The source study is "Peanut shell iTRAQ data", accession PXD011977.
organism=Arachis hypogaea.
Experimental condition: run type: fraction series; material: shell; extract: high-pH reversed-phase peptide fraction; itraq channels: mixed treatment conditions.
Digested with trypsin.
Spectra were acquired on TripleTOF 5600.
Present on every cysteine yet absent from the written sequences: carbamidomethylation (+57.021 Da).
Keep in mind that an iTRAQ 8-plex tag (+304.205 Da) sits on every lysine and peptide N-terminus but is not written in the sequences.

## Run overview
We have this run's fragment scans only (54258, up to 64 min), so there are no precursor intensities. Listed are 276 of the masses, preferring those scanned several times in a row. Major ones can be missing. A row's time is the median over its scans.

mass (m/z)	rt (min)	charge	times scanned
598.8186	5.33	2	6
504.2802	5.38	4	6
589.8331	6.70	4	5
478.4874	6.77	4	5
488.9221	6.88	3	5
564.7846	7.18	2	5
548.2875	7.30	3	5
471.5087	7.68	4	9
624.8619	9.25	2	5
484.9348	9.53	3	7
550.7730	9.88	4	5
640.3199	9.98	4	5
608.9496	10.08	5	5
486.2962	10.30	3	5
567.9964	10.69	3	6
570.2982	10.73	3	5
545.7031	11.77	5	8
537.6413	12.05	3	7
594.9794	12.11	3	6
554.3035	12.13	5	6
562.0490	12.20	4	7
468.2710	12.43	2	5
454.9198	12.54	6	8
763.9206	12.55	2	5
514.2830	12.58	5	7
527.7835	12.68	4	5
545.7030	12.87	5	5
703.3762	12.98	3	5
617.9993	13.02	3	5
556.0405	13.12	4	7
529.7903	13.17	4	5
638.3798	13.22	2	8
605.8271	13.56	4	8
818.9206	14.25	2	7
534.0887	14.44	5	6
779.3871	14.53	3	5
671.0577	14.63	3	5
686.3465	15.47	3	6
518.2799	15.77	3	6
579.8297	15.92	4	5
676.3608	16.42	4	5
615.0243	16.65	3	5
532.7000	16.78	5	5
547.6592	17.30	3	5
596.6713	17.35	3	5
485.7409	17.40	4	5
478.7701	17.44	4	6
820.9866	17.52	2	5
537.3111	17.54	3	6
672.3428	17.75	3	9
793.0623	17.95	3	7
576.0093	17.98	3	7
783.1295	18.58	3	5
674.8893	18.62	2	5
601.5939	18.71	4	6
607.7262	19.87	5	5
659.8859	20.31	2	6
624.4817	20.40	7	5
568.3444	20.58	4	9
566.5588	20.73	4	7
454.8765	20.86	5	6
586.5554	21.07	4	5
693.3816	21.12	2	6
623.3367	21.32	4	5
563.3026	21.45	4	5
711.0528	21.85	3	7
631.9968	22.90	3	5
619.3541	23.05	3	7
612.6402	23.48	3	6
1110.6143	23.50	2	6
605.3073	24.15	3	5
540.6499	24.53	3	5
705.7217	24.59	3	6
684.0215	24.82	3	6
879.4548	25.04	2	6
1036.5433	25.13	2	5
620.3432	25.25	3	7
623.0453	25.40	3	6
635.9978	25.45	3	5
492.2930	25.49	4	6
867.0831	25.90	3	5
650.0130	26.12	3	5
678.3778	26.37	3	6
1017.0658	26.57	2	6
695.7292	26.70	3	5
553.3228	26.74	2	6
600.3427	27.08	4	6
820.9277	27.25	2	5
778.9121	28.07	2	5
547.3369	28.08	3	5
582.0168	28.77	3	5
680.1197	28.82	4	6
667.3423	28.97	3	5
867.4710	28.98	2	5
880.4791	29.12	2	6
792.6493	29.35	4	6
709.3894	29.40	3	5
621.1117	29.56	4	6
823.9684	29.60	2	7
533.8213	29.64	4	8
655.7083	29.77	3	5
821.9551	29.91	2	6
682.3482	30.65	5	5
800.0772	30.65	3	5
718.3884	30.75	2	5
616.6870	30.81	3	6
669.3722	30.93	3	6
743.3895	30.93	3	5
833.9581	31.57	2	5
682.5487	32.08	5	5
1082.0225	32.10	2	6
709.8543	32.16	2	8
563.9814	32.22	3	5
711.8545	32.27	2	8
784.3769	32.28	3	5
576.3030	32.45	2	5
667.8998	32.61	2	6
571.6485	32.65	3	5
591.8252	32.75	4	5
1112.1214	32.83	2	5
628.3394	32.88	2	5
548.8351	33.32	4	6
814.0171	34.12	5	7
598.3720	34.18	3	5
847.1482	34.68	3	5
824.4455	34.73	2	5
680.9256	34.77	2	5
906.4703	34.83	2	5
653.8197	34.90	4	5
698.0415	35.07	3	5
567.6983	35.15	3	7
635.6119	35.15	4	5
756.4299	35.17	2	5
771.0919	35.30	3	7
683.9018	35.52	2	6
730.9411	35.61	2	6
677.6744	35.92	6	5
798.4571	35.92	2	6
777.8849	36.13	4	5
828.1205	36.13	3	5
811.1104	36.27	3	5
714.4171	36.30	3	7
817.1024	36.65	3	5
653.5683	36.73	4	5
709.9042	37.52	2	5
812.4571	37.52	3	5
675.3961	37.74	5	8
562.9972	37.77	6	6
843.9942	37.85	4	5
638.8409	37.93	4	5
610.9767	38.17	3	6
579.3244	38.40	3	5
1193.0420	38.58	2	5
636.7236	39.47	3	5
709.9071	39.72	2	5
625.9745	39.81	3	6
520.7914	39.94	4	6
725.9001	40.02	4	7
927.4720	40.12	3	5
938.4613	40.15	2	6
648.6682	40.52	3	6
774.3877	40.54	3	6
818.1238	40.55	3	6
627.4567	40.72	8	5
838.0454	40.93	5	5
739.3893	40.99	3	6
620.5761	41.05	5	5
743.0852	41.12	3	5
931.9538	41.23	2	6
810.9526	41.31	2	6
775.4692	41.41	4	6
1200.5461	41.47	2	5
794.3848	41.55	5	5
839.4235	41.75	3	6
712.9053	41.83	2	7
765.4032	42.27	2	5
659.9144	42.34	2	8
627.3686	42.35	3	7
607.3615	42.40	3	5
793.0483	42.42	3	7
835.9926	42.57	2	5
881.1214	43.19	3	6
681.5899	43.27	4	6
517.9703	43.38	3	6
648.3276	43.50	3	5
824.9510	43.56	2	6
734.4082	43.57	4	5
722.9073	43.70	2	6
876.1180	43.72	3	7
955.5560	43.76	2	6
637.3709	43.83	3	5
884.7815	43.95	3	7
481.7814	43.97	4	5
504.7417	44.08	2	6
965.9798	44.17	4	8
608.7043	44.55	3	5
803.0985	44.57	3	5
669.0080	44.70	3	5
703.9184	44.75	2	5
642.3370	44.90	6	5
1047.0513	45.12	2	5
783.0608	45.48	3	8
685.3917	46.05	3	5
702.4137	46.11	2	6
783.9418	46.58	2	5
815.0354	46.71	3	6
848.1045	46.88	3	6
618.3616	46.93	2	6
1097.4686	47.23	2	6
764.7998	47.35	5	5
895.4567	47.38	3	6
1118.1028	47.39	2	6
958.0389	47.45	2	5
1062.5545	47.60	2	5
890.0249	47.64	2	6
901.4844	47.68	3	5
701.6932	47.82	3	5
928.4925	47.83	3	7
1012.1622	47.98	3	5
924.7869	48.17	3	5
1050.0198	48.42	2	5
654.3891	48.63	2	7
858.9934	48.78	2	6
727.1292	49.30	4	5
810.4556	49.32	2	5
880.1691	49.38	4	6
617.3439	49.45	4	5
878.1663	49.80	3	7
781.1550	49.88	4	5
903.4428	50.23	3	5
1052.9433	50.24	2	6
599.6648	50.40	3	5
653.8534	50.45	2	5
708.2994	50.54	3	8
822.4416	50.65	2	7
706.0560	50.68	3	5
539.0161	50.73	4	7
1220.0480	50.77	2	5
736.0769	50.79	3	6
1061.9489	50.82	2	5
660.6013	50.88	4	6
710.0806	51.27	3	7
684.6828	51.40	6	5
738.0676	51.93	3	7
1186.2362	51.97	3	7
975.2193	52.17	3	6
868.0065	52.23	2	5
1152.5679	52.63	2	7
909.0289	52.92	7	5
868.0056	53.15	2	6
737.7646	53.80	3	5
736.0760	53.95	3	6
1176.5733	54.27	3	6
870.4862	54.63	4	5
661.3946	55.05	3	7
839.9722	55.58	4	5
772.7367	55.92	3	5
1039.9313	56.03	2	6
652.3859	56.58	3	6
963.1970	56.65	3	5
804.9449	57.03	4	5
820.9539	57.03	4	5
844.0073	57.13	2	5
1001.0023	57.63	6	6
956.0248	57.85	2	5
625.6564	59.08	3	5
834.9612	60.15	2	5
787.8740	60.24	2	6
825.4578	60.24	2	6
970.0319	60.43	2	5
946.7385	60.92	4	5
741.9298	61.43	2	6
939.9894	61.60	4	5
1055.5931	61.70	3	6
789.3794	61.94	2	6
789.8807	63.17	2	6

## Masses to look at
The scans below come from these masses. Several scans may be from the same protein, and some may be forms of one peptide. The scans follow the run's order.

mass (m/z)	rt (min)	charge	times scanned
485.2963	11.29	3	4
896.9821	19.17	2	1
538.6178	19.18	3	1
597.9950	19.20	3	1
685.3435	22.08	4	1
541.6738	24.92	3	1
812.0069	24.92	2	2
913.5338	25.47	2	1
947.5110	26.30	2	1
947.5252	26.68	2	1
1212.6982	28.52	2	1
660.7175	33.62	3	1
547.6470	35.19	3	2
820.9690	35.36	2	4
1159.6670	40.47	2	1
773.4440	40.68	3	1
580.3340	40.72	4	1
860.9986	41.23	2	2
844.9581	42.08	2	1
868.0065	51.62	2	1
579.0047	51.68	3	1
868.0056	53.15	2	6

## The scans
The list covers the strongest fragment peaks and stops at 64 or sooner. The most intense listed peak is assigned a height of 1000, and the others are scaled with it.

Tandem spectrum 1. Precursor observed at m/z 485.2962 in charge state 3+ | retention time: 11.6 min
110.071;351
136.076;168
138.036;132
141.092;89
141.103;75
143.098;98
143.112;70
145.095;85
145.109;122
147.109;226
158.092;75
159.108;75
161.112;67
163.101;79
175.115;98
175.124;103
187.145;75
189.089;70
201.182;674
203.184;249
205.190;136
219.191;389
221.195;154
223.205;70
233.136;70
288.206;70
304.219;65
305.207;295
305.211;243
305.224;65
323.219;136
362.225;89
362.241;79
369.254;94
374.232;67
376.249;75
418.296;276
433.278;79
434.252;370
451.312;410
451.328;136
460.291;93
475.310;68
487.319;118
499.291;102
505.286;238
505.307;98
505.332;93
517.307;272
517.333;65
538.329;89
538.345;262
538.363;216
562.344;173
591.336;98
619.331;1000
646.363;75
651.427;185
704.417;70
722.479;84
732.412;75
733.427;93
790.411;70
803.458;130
Assigned peaks:
mz,ion
451.312,y1
538.345,y2
651.427,y3
434.252,b1
505.286,b2
619.331,b3
732.412,b4
803.458,b5
591.336,a3
704.417,a4
305.211,cleaved tag
Match: EANIALSK (firm)

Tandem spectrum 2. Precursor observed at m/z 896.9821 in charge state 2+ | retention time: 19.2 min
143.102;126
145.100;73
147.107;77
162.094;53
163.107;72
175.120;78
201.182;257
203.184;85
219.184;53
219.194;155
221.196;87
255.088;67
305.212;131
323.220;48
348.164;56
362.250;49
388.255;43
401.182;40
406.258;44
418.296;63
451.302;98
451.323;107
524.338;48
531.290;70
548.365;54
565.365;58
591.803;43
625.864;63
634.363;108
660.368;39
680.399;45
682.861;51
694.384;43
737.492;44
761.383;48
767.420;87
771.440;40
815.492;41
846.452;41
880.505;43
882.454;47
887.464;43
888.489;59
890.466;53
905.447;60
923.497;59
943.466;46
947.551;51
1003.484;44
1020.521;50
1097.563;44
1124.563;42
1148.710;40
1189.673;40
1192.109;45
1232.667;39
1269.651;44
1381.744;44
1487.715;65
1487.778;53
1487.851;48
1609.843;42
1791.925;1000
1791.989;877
Assigned peaks:
mz,ion
175.120,y1
524.338,y4
767.420,y6
882.454,y7
406.258,b1
634.363,b3
1381.744,b9
887.464,p-H2O 2+
305.212,cleaved tag
Match: TIDIYDQDIHVR as its M+1 isotope (tentative)

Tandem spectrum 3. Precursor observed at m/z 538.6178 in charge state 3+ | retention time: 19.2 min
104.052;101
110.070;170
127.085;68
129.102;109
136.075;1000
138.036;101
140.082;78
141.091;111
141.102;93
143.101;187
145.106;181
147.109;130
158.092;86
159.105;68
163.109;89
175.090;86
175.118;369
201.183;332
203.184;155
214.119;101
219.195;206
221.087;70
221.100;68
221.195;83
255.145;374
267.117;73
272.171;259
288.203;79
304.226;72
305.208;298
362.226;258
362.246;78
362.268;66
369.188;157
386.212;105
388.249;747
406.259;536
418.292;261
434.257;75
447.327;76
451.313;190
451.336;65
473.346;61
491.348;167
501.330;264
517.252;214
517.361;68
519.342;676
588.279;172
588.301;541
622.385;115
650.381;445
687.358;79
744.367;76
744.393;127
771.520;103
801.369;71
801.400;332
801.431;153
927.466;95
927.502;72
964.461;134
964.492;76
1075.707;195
Assigned peaks:
mz,ion
175.118,y1
272.171,y2
386.212,y3
517.252,y4
687.358,y6
801.400,y8
964.461,y9
406.259,b1
519.342,b2
650.381,b3
158.092,y1-NH3
255.145,y2-NH3
369.188,y3-NH3
501.330,b2-H2O
491.348,a2
622.385,a3
214.119,GGV internal
104.052,imm. M
136.075,imm. Y
Match: TLMYGGVAMNPR (firm)

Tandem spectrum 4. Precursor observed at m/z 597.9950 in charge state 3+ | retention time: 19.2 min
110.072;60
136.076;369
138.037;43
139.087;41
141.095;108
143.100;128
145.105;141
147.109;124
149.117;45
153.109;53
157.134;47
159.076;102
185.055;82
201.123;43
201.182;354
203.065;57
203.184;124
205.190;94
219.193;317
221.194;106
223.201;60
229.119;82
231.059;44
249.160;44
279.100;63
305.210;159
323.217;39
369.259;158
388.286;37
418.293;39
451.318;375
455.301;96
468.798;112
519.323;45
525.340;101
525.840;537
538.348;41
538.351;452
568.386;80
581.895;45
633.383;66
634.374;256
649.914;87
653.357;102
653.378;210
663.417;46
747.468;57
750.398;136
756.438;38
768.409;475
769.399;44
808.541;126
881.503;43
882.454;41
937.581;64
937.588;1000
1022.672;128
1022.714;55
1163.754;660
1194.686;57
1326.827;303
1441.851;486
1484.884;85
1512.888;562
Assigned peaks: nothing assigned
Match: none found

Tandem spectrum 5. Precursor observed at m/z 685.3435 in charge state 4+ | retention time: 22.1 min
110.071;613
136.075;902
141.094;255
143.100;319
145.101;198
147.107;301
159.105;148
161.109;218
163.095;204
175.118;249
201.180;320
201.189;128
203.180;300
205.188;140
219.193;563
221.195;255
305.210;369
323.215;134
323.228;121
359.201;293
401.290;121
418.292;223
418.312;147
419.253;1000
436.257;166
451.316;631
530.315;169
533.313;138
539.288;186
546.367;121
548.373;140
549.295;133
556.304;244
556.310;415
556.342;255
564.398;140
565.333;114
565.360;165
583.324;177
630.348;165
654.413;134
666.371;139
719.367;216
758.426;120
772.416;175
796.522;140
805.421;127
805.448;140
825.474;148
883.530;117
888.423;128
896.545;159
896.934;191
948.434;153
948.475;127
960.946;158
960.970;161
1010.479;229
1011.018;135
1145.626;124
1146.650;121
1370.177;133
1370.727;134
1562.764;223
Assigned peaks:
mz,ion
175.118,y1
401.290,y3
530.315,y4
758.426,y6
1562.764,y13
960.946,y17 2+
1010.479,y18 2+
419.253,b1
556.310,b2
719.367,b3
539.288,b2-NH3
110.071,imm. H
136.075,imm. Y
305.210,cleaved tag
Match: NHYVEGGDAGNRENYIN[+0.9840]ELIR (fair)

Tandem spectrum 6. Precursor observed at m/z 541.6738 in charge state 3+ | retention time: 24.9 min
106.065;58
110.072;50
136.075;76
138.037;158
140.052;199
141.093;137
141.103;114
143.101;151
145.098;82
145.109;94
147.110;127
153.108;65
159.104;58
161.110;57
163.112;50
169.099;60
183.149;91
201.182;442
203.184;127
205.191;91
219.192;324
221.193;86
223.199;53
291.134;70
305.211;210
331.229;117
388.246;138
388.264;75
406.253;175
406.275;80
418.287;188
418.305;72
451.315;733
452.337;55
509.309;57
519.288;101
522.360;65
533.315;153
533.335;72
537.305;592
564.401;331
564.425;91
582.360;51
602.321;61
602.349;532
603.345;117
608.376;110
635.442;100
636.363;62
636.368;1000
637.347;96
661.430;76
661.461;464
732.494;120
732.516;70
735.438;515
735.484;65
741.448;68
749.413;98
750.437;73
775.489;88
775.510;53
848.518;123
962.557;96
Assigned peaks:
mz,ion
451.315,y1
564.401,y2
661.461,y3
331.229,y3 2+
775.489,y4
388.246,y4 2+
406.253,b1
537.305,b2
636.368,b3
735.438,b4
848.518,b5
962.557,b6
519.288,b2-H2O
509.309,a2
608.376,a3
305.211,cleaved tag
Match: TMVVLNPLK (firm)

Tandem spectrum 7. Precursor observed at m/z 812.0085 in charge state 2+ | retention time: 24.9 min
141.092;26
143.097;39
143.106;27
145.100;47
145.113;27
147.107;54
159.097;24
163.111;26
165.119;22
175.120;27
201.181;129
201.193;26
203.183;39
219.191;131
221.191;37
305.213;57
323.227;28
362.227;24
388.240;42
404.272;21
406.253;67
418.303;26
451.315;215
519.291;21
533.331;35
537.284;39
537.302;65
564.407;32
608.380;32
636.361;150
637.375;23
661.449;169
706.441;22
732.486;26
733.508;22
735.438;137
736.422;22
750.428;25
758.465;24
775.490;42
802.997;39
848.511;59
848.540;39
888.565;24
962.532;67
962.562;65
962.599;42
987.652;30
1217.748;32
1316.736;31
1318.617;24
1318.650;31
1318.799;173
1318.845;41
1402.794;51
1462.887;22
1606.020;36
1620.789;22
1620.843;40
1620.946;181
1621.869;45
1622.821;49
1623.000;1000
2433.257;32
Same neutral mass as scan 6, in a different charge state and at about the same time. Recurring here: scan 6's b3, b4, b5, b6, y1, y2, y3 and y4.
Assigned peaks:
mz,ion
451.315,y1
564.407,y2
661.449,y3
775.490,y4
888.565,y5
987.652,y6
1217.748,y8
406.253,b1
537.302,b2
636.361,b3
735.438,b4
848.511,b5
962.562,b6
758.465,y4-NH3
519.291,b2-H2O
608.380,a3
802.997,p-H2O 2+
1623.000,p
Match: TMVVLNPLK (firm)

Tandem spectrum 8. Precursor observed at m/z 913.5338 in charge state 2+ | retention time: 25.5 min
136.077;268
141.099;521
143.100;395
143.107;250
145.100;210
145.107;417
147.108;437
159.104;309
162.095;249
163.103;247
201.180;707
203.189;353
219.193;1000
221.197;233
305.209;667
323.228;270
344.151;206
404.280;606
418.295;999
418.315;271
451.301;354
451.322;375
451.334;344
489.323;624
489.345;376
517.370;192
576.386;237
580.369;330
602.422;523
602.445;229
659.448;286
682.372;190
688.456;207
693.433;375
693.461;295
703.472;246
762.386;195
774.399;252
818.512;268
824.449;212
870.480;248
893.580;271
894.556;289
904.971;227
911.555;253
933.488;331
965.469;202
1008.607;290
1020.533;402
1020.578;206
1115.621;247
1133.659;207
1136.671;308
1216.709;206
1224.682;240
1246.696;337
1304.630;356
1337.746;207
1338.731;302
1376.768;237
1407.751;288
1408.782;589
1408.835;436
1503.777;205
Assigned peaks:
mz,ion
451.322,y1
580.369,y2
693.433,y3
1008.607,y6
1224.682,y8
1337.746,y9
1408.782,y10
418.295,b1
602.422,b3
703.472,b4
1020.533,b7
1246.696,b9
1115.621,b8-H2O
Match: IALTDN[+0.9840]SIIEK (tentative)

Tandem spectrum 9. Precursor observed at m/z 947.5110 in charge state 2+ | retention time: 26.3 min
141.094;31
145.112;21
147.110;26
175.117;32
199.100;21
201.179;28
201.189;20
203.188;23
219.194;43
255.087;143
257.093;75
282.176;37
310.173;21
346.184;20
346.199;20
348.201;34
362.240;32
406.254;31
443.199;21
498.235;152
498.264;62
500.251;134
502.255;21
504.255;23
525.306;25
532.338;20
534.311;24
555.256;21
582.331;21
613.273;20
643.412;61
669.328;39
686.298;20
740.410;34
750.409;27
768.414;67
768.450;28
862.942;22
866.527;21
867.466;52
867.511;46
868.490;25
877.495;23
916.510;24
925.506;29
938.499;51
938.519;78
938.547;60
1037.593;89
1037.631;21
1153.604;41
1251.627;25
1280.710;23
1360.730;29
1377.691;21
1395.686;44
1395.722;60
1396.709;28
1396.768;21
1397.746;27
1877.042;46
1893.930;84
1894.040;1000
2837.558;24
Assigned peaks:
mz,ion
175.117,y1
643.412,y5
916.510,y8
1360.730,y12
406.254,b1
534.311,b2
877.495,b5
1251.627,b9
938.519,p-H2O 2+
1894.040,p
Match: TQETLTASDLIIER (good)

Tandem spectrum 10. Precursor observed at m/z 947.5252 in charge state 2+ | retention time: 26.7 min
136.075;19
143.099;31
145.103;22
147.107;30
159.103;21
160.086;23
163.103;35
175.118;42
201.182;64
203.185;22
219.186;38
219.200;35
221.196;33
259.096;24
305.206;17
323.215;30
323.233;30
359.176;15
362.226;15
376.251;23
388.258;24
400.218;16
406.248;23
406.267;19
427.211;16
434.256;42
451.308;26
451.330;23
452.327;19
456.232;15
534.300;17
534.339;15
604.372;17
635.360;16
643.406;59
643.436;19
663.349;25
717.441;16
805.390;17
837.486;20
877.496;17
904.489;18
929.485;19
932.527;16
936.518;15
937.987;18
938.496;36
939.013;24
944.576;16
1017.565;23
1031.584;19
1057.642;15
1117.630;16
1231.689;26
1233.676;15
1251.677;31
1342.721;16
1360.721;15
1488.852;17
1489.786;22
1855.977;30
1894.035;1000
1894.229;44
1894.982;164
Same precursor as scan 9 and at about the same time. The peaks in common include that scan's b5, y1, y5 and y12.
Assigned peaks:
mz,ion
175.118,y1
643.406,y5
1017.565,y9
1231.689,y11
1360.721,y12
406.267,b1
663.349,b3
877.496,b5
400.218,y3-NH3
1342.721,y12-H2O
1031.584,b7-H2O
635.360,a3
939.013,p-NH3 2+
1894.035,p
Match: TQETLTASDLIIER (good)

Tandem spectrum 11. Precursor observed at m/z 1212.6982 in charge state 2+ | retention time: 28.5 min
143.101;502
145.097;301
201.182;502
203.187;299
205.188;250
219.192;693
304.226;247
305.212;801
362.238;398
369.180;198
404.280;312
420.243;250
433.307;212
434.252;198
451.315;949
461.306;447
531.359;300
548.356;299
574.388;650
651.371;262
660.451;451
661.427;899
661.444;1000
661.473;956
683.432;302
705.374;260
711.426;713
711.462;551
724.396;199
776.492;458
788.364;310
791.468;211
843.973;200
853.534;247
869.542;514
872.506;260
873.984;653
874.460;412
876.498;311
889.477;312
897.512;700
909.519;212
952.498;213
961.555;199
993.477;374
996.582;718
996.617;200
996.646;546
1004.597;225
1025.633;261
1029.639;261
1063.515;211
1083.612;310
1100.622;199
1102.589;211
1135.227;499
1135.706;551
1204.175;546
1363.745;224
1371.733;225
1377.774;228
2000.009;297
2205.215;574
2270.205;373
Assigned peaks:
mz,ion
451.315,y1
661.444,y3
776.492,y4
1029.639,y7
362.238,b1
461.306,b2
574.388,b3
897.512,b5
996.582,b6
1083.612,b7
1377.774,b10-H2O
433.307,a2
1204.175,p-NH3 2+
305.212,cleaved tag
Match: GVLHWVSQPSPGVDPLK (firm)

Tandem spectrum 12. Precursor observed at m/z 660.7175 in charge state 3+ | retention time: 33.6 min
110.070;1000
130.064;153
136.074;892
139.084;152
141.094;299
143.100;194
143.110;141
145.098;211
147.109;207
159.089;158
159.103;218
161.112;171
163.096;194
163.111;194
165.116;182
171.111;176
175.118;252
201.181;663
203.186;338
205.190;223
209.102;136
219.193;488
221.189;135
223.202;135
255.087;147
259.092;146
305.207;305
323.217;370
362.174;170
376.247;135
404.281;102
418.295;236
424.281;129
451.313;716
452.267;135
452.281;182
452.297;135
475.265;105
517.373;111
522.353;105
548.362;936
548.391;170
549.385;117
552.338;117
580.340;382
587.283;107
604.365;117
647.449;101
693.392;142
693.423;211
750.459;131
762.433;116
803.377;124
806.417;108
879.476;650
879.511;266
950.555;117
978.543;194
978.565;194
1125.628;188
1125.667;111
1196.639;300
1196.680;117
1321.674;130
Assigned peaks:
mz,ion
451.313,y1
548.362,y2
647.449,y3
452.281,b1
580.340,b2
693.423,b3
750.459,b4
879.476,b5
978.565,b6
1125.628,b7
1196.680,b8
424.281,a1
552.338,a2
950.555,a6
110.070,imm. H
Match: FQIGEVFAHVPK (firm)

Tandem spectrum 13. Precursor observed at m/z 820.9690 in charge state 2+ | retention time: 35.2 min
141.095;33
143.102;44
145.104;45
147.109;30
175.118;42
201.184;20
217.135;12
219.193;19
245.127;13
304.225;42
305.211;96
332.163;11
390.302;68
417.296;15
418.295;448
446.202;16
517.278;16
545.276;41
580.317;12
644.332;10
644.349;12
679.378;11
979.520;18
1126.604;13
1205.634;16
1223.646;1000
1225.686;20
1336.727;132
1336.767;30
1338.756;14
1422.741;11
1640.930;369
Assigned peaks:
mz,ion
175.118,y1
580.317,y4
679.378,y5
979.520,y8
1126.604,y9
1223.646,y10
418.295,b1
1205.634,y10-H2O
390.302,a1
1640.930,p
217.135,PF-CO internal
245.127,PF internal
332.163,PFS internal
446.202,PFSN internal
545.276,PFSNV internal
305.211,cleaved tag
Match: IPFSNVVYIER (firm)

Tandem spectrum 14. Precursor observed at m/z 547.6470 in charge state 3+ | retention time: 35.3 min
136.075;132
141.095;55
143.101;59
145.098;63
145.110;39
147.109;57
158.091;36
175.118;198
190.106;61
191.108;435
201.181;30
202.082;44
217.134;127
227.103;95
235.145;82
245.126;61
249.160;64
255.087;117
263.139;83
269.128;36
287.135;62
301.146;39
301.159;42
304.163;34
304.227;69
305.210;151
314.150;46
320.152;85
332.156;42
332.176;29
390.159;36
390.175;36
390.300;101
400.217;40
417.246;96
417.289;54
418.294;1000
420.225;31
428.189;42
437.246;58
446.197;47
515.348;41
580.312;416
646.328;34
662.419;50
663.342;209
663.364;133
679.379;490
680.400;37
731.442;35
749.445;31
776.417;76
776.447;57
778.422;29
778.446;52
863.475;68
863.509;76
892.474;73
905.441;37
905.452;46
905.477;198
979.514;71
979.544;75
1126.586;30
Same neutral mass as scan 13, at another charge and at about the same time. The peaks in common include scan 13's b1, y1, y4, y5, y8 and y9.
Assigned peaks:
mz,ion
175.118,y1
304.163,y2
417.246,y3
580.312,y4
679.379,y5
778.446,y6
892.474,y7
979.514,y8
1126.586,y9
418.294,b1
515.348,b2
662.419,b3
749.445,b4
863.509,b5
158.091,y1-NH3
287.135,y2-NH3
400.217,y3-NH3
731.442,b4-H2O
390.300,a1
202.082,SN internal
217.134,PF-CO internal
235.145,VY-CO internal
245.126,PF internal
263.139,VY internal
136.075,imm. Y
Match: IPFSNVVYIER (firm)

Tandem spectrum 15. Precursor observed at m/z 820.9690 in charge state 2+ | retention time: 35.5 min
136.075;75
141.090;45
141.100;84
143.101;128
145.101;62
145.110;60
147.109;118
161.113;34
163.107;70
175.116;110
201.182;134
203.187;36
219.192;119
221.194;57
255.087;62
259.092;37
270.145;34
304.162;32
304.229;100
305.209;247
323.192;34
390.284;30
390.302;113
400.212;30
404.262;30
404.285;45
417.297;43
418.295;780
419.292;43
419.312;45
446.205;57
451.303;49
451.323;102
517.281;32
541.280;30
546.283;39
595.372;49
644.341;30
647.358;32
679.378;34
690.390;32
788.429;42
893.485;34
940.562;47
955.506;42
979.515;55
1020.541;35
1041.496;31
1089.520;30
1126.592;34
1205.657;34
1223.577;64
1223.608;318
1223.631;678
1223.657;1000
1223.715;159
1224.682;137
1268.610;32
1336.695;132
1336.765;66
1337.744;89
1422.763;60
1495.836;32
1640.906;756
Same precursor as scan 13 and at about the same time. Shared peaks include that scan's b1, y1, y5, y8, y9 and y10.
Assigned peaks:
mz,ion
175.116,y1
304.162,y2
679.378,y5
979.515,y8
1126.592,y9
1223.631,y10
418.295,b1
1224.682,b8
400.212,y3-NH3
390.302,a1
446.205,PFSN internal
644.341,PFSNVV internal
136.075,imm. Y
305.209,cleaved tag
Match: IPFSNVVYIER (firm)

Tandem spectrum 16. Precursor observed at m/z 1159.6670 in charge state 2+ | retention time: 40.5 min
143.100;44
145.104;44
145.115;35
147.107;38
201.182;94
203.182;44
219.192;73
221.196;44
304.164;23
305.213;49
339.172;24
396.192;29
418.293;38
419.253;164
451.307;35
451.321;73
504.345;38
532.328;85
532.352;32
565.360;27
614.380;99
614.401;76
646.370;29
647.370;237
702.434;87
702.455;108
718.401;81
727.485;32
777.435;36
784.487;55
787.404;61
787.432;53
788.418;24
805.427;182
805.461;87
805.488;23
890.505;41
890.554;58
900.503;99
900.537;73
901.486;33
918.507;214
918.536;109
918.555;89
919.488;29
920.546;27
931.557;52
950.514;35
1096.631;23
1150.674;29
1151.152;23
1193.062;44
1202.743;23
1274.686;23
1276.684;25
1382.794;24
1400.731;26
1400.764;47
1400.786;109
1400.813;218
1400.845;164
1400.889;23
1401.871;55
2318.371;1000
Assigned peaks:
mz,ion
451.321,y1
614.380,y2
784.487,y4
931.557,y5
1400.813,y10
419.253,b1
647.370,b3
718.401,b4
805.427,b5
918.507,b6
1274.686,b10
1382.794,y10-H2O
787.432,b5-H2O
788.418,b5-NH3
900.503,b6-H2O
901.486,b6-NH3
504.345,a2
777.435,a5
1150.674,p-H2O 2+
1151.152,p-NH3 2+
305.213,cleaved tag
Match: NIDASIPTGTIFGIYK (firm)

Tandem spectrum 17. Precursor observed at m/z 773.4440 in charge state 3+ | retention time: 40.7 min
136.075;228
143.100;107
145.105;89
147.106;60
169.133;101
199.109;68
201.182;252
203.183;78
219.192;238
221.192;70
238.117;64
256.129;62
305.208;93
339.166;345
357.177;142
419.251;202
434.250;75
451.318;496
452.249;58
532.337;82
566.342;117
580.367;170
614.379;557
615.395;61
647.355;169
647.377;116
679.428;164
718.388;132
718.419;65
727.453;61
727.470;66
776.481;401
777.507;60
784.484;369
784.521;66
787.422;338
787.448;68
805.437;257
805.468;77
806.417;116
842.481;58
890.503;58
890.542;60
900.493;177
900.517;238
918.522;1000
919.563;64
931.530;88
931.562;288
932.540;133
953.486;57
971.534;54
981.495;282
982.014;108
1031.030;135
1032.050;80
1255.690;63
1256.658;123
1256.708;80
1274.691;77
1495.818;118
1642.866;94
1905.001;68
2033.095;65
The same neutral mass as scan 16, in a different charge state and at about the same time. The peaks in common include that scan's b3, b5, b6, b10, y1, y2, y4 and y5.
Assigned peaks:
mz,ion
451.318,y1
614.379,y2
727.470,y3
784.484,y4
931.562,y5
419.251,b1
532.337,b2
647.377,b3
805.437,b5
918.522,b6
1274.691,b10
787.422,b5-H2O
900.517,b6-H2O
1256.658,b10-H2O
199.109,PT internal
238.117,PTG-H2O internal
256.129,PTG internal
357.177,PTGT internal
136.075,imm. Y
Match: NIDASIPTGTIFGIYK (firm)

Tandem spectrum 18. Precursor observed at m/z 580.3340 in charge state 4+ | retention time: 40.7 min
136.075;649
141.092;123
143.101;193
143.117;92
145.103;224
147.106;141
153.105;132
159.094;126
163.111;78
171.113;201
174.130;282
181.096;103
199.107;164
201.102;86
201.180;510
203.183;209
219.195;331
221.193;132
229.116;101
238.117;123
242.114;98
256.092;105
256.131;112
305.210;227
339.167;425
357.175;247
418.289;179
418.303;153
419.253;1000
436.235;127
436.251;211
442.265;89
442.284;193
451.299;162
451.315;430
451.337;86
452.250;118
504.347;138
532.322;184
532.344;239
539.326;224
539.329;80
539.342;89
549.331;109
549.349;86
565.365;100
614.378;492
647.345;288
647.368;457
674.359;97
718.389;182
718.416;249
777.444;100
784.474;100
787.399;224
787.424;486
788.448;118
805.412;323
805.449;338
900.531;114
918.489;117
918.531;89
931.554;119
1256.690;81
The same neutral mass as scan 17, at another charge and at about the same time. Recurring here: scan 17's b2, b3, b5, b6, y1, y2, y4 and y5.
Assigned peaks:
mz,ion
451.315,y1
614.378,y2
784.474,y4
931.554,y5
419.253,b1
532.344,b2
647.368,b3
718.416,b4
805.449,b5
918.531,b6
787.424,b5-H2O
1256.690,b10-H2O
504.347,a2
777.444,a5
238.117,PTG-H2O internal
256.131,PTG internal
357.175,PTGT internal
136.075,imm. Y
Match: NIDASIPTGTIFGIYK (firm)

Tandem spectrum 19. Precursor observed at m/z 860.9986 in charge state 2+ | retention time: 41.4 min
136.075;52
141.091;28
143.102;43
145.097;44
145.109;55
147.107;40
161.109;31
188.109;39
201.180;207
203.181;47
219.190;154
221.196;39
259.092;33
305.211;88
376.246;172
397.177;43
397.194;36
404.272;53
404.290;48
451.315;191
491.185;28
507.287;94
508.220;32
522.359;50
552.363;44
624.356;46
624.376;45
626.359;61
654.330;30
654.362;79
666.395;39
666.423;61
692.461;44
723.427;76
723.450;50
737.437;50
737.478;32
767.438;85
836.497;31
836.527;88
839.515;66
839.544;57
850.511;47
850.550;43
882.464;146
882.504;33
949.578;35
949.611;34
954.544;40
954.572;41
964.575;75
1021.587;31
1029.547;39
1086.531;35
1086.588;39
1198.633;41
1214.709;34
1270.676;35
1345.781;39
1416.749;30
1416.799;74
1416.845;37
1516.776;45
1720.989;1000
Assigned peaks:
mz,ion
451.315,y1
522.359,y2
692.461,y4
839.515,y5
954.544,y6
1214.709,y8
376.246,b1
507.287,b2
654.362,b3
767.438,b4
882.464,b5
1029.547,b6
1270.676,b9
626.359,a3
1720.989,p
305.211,cleaved tag
Match: AMFIDFGLAK (firm)

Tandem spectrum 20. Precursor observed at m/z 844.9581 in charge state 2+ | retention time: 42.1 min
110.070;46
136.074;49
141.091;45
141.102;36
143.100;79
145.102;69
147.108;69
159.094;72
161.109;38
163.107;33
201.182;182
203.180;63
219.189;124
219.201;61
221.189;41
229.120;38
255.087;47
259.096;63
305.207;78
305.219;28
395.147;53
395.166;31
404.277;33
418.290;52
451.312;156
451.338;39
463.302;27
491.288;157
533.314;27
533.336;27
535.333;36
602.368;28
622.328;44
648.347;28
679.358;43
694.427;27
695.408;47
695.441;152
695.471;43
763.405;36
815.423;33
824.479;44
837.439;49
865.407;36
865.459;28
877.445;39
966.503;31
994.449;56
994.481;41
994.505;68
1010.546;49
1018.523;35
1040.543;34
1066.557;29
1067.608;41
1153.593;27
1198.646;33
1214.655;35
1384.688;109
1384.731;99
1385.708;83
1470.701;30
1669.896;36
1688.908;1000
Assigned peaks:
mz,ion
451.312,y1
695.441,y3
824.479,y4
1010.546,y5
1198.646,y7
491.288,b1
622.328,b2
679.358,b3
994.481,b5
463.302,a1
1688.908,p
159.094,imm. W
Match: WMGWEPFK (firm)

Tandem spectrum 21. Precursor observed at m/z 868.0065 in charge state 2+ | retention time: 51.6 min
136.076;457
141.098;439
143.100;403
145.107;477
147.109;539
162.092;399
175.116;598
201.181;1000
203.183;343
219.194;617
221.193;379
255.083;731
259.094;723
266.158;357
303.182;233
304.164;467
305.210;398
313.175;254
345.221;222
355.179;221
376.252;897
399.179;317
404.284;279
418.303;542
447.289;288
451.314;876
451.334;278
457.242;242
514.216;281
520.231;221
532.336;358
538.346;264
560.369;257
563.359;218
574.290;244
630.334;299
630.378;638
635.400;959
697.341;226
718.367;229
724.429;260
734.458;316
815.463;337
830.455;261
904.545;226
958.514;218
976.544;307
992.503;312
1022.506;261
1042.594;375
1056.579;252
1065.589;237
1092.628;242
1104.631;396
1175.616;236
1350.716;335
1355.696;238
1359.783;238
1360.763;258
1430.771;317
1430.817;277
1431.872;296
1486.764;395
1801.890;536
Assigned peaks:
mz,ion
175.116,y1
304.164,y2
904.545,y8
1104.631,y10
1359.783,y13
376.252,b1
447.289,b2
560.369,b3
1431.872,b12
457.242,y4-NH3
Match: AALAEAGFLIGLER (good)

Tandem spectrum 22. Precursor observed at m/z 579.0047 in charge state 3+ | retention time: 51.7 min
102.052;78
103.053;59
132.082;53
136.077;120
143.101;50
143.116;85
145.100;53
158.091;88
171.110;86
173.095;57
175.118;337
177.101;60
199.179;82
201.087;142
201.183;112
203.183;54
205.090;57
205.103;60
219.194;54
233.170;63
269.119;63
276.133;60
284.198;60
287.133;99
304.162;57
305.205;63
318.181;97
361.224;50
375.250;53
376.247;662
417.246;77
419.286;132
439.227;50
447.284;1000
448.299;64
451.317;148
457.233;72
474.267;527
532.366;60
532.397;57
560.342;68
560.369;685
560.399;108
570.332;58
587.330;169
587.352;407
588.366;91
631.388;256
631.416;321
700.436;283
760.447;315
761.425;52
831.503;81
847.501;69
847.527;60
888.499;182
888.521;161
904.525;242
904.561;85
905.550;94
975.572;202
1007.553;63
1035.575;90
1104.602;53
Same neutral mass as scan 21, at another charge and at about the same time. The peaks in common include that scan's b1, b2, b3, y1, y2 and y8.
Assigned peaks:
mz,ion
175.118,y1
304.162,y2
417.246,y3
474.267,y4
587.352,y5
700.436,y6
847.501,y7
904.525,y8
975.572,y9
1104.602,y10
376.247,b1
447.284,b2
560.369,b3
631.416,b4
760.447,b5
888.499,b7
1035.575,b8
158.091,y1-NH3
287.133,y2-NH3
457.233,y4-NH3
570.332,y5-NH3
419.286,a2
201.087,AE internal
276.133,AGF internal
284.198,LIG internal
318.181,GFL internal
Match: AALAEAGFLIGLER (firm)

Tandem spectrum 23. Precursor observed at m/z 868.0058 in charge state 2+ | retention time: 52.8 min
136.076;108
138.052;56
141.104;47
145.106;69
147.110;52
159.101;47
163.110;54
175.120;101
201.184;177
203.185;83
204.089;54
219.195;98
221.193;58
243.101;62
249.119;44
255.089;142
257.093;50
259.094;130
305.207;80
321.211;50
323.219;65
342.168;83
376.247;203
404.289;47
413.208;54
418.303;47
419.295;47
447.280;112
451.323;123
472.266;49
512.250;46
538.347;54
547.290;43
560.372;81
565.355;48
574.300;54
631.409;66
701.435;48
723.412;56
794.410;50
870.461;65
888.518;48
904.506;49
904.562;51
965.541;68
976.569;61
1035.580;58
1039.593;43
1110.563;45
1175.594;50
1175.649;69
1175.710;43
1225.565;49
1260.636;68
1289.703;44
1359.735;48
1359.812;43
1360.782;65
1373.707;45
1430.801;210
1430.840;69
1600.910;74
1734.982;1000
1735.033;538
The same precursor as scan 21. Shared peaks include scan 21's b1, b2, b3 and y1.
Assigned peaks:
mz,ion
175.120,y1
1175.649,y11
376.247,b1
447.280,b2
560.372,b3
631.409,b4
888.518,b7
1035.580,b8
419.295,a2
Match: AALAEAGFLIGLER (good)

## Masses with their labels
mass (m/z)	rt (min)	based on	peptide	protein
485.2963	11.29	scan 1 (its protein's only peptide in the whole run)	EANIALSK	RNA helicase (A0A445EVK0) (rests on one peptide)
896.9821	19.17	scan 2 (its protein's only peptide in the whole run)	TIDIYDQDIHVR as its M+1 isotope (uncertain)	WD repeat-containing protein (A0A444YX49), if the peptide is right (rests on one peptide)
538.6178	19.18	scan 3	TLMYGGVAMNPR	fructose-bisphosphatase (A0A444ZWW0)
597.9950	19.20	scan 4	unlabelled	-
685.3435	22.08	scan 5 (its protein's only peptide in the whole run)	NHYVEGGDAGNRENYIN[+0.9840]ELIR (uncertain)	60S ribosomal protein (A0A444YYB3), if the peptide is right (rests on one peptide)
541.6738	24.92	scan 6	TMVVLNPLK	glutamine--tRNA ligase (A0A444XUY1)
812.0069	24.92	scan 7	TMVVLNPLK	glutamine--tRNA ligase (A0A444XUY1)
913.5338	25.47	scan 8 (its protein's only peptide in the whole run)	IALTDN[+0.9840]SIIEK (uncertain)	60S ribosomal protein (A0A444YYB3), if the peptide is right (rests on one peptide)
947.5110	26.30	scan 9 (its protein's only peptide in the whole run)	TQETLTASDLIIER	Small-subunit processome Utp12 domain-containing protein (A0A445CR25) (rests on one peptide)
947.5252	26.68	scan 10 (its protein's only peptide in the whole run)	TQETLTASDLIIER	Small-subunit processome Utp12 domain-containing protein (A0A445CR25) (rests on one peptide)
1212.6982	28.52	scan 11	GVLHWVSQPSPGVDPLK	glutamine--tRNA ligase (A0A444XUY1)
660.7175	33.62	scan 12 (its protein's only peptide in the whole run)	FQIGEVFAHVPK	Putative prefoldin subunit (A0A6B9VAJ4) (rests on one peptide)
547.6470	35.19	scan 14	IPFSNVVYIER	glutamine--tRNA ligase (A0A444XUY1)
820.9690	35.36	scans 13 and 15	IPFSNVVYIER	glutamine--tRNA ligase (A0A444XUY1)
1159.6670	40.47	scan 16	NIDASIPTGTIFGIYK	fructose-bisphosphatase (A0A444ZWW0)
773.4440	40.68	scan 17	NIDASIPTGTIFGIYK	fructose-bisphosphatase (A0A444ZWW0)
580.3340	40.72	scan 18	NIDASIPTGTIFGIYK	fructose-bisphosphatase (A0A444ZWW0)
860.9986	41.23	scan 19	AMFIDFGLAK	glutamine--tRNA ligase (A0A444XUY1)
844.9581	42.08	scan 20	WMGWEPFK	glutamine--tRNA ligase (A0A444XUY1)
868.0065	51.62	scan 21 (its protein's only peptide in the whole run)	AALAEAGFLIGLER	non-reducing end alpha-L-arabinofuranosidase (A0A445CRN7) (rests on one peptide)
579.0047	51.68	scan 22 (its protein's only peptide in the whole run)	AALAEAGFLIGLER	non-reducing end alpha-L-arabinofuranosidase (A0A445CRN7) (rests on one peptide)
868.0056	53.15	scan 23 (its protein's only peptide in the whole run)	AALAEAGFLIGLER	non-reducing end alpha-L-arabinofuranosidase (A0A445CRN7) (rests on one peptide)

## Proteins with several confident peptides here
- Scans 3, 16, 17 and 18: 2 peptides of fructose-bisphosphatase (Ahy_B03g063337, A0A444ZWW0). These scans cover residues 123-138 and 260-271 of its 342 residues.
- Scans 6, 7, 11, 13, 14, 15, 19 and 20: 5 peptides of glutamine--tRNA ligase (Ahy_B09g099860, A0A444XUY1). These scans cover residues 290-299, 331-338, 581-589, 622-632 and 691-707 of its 794 residues.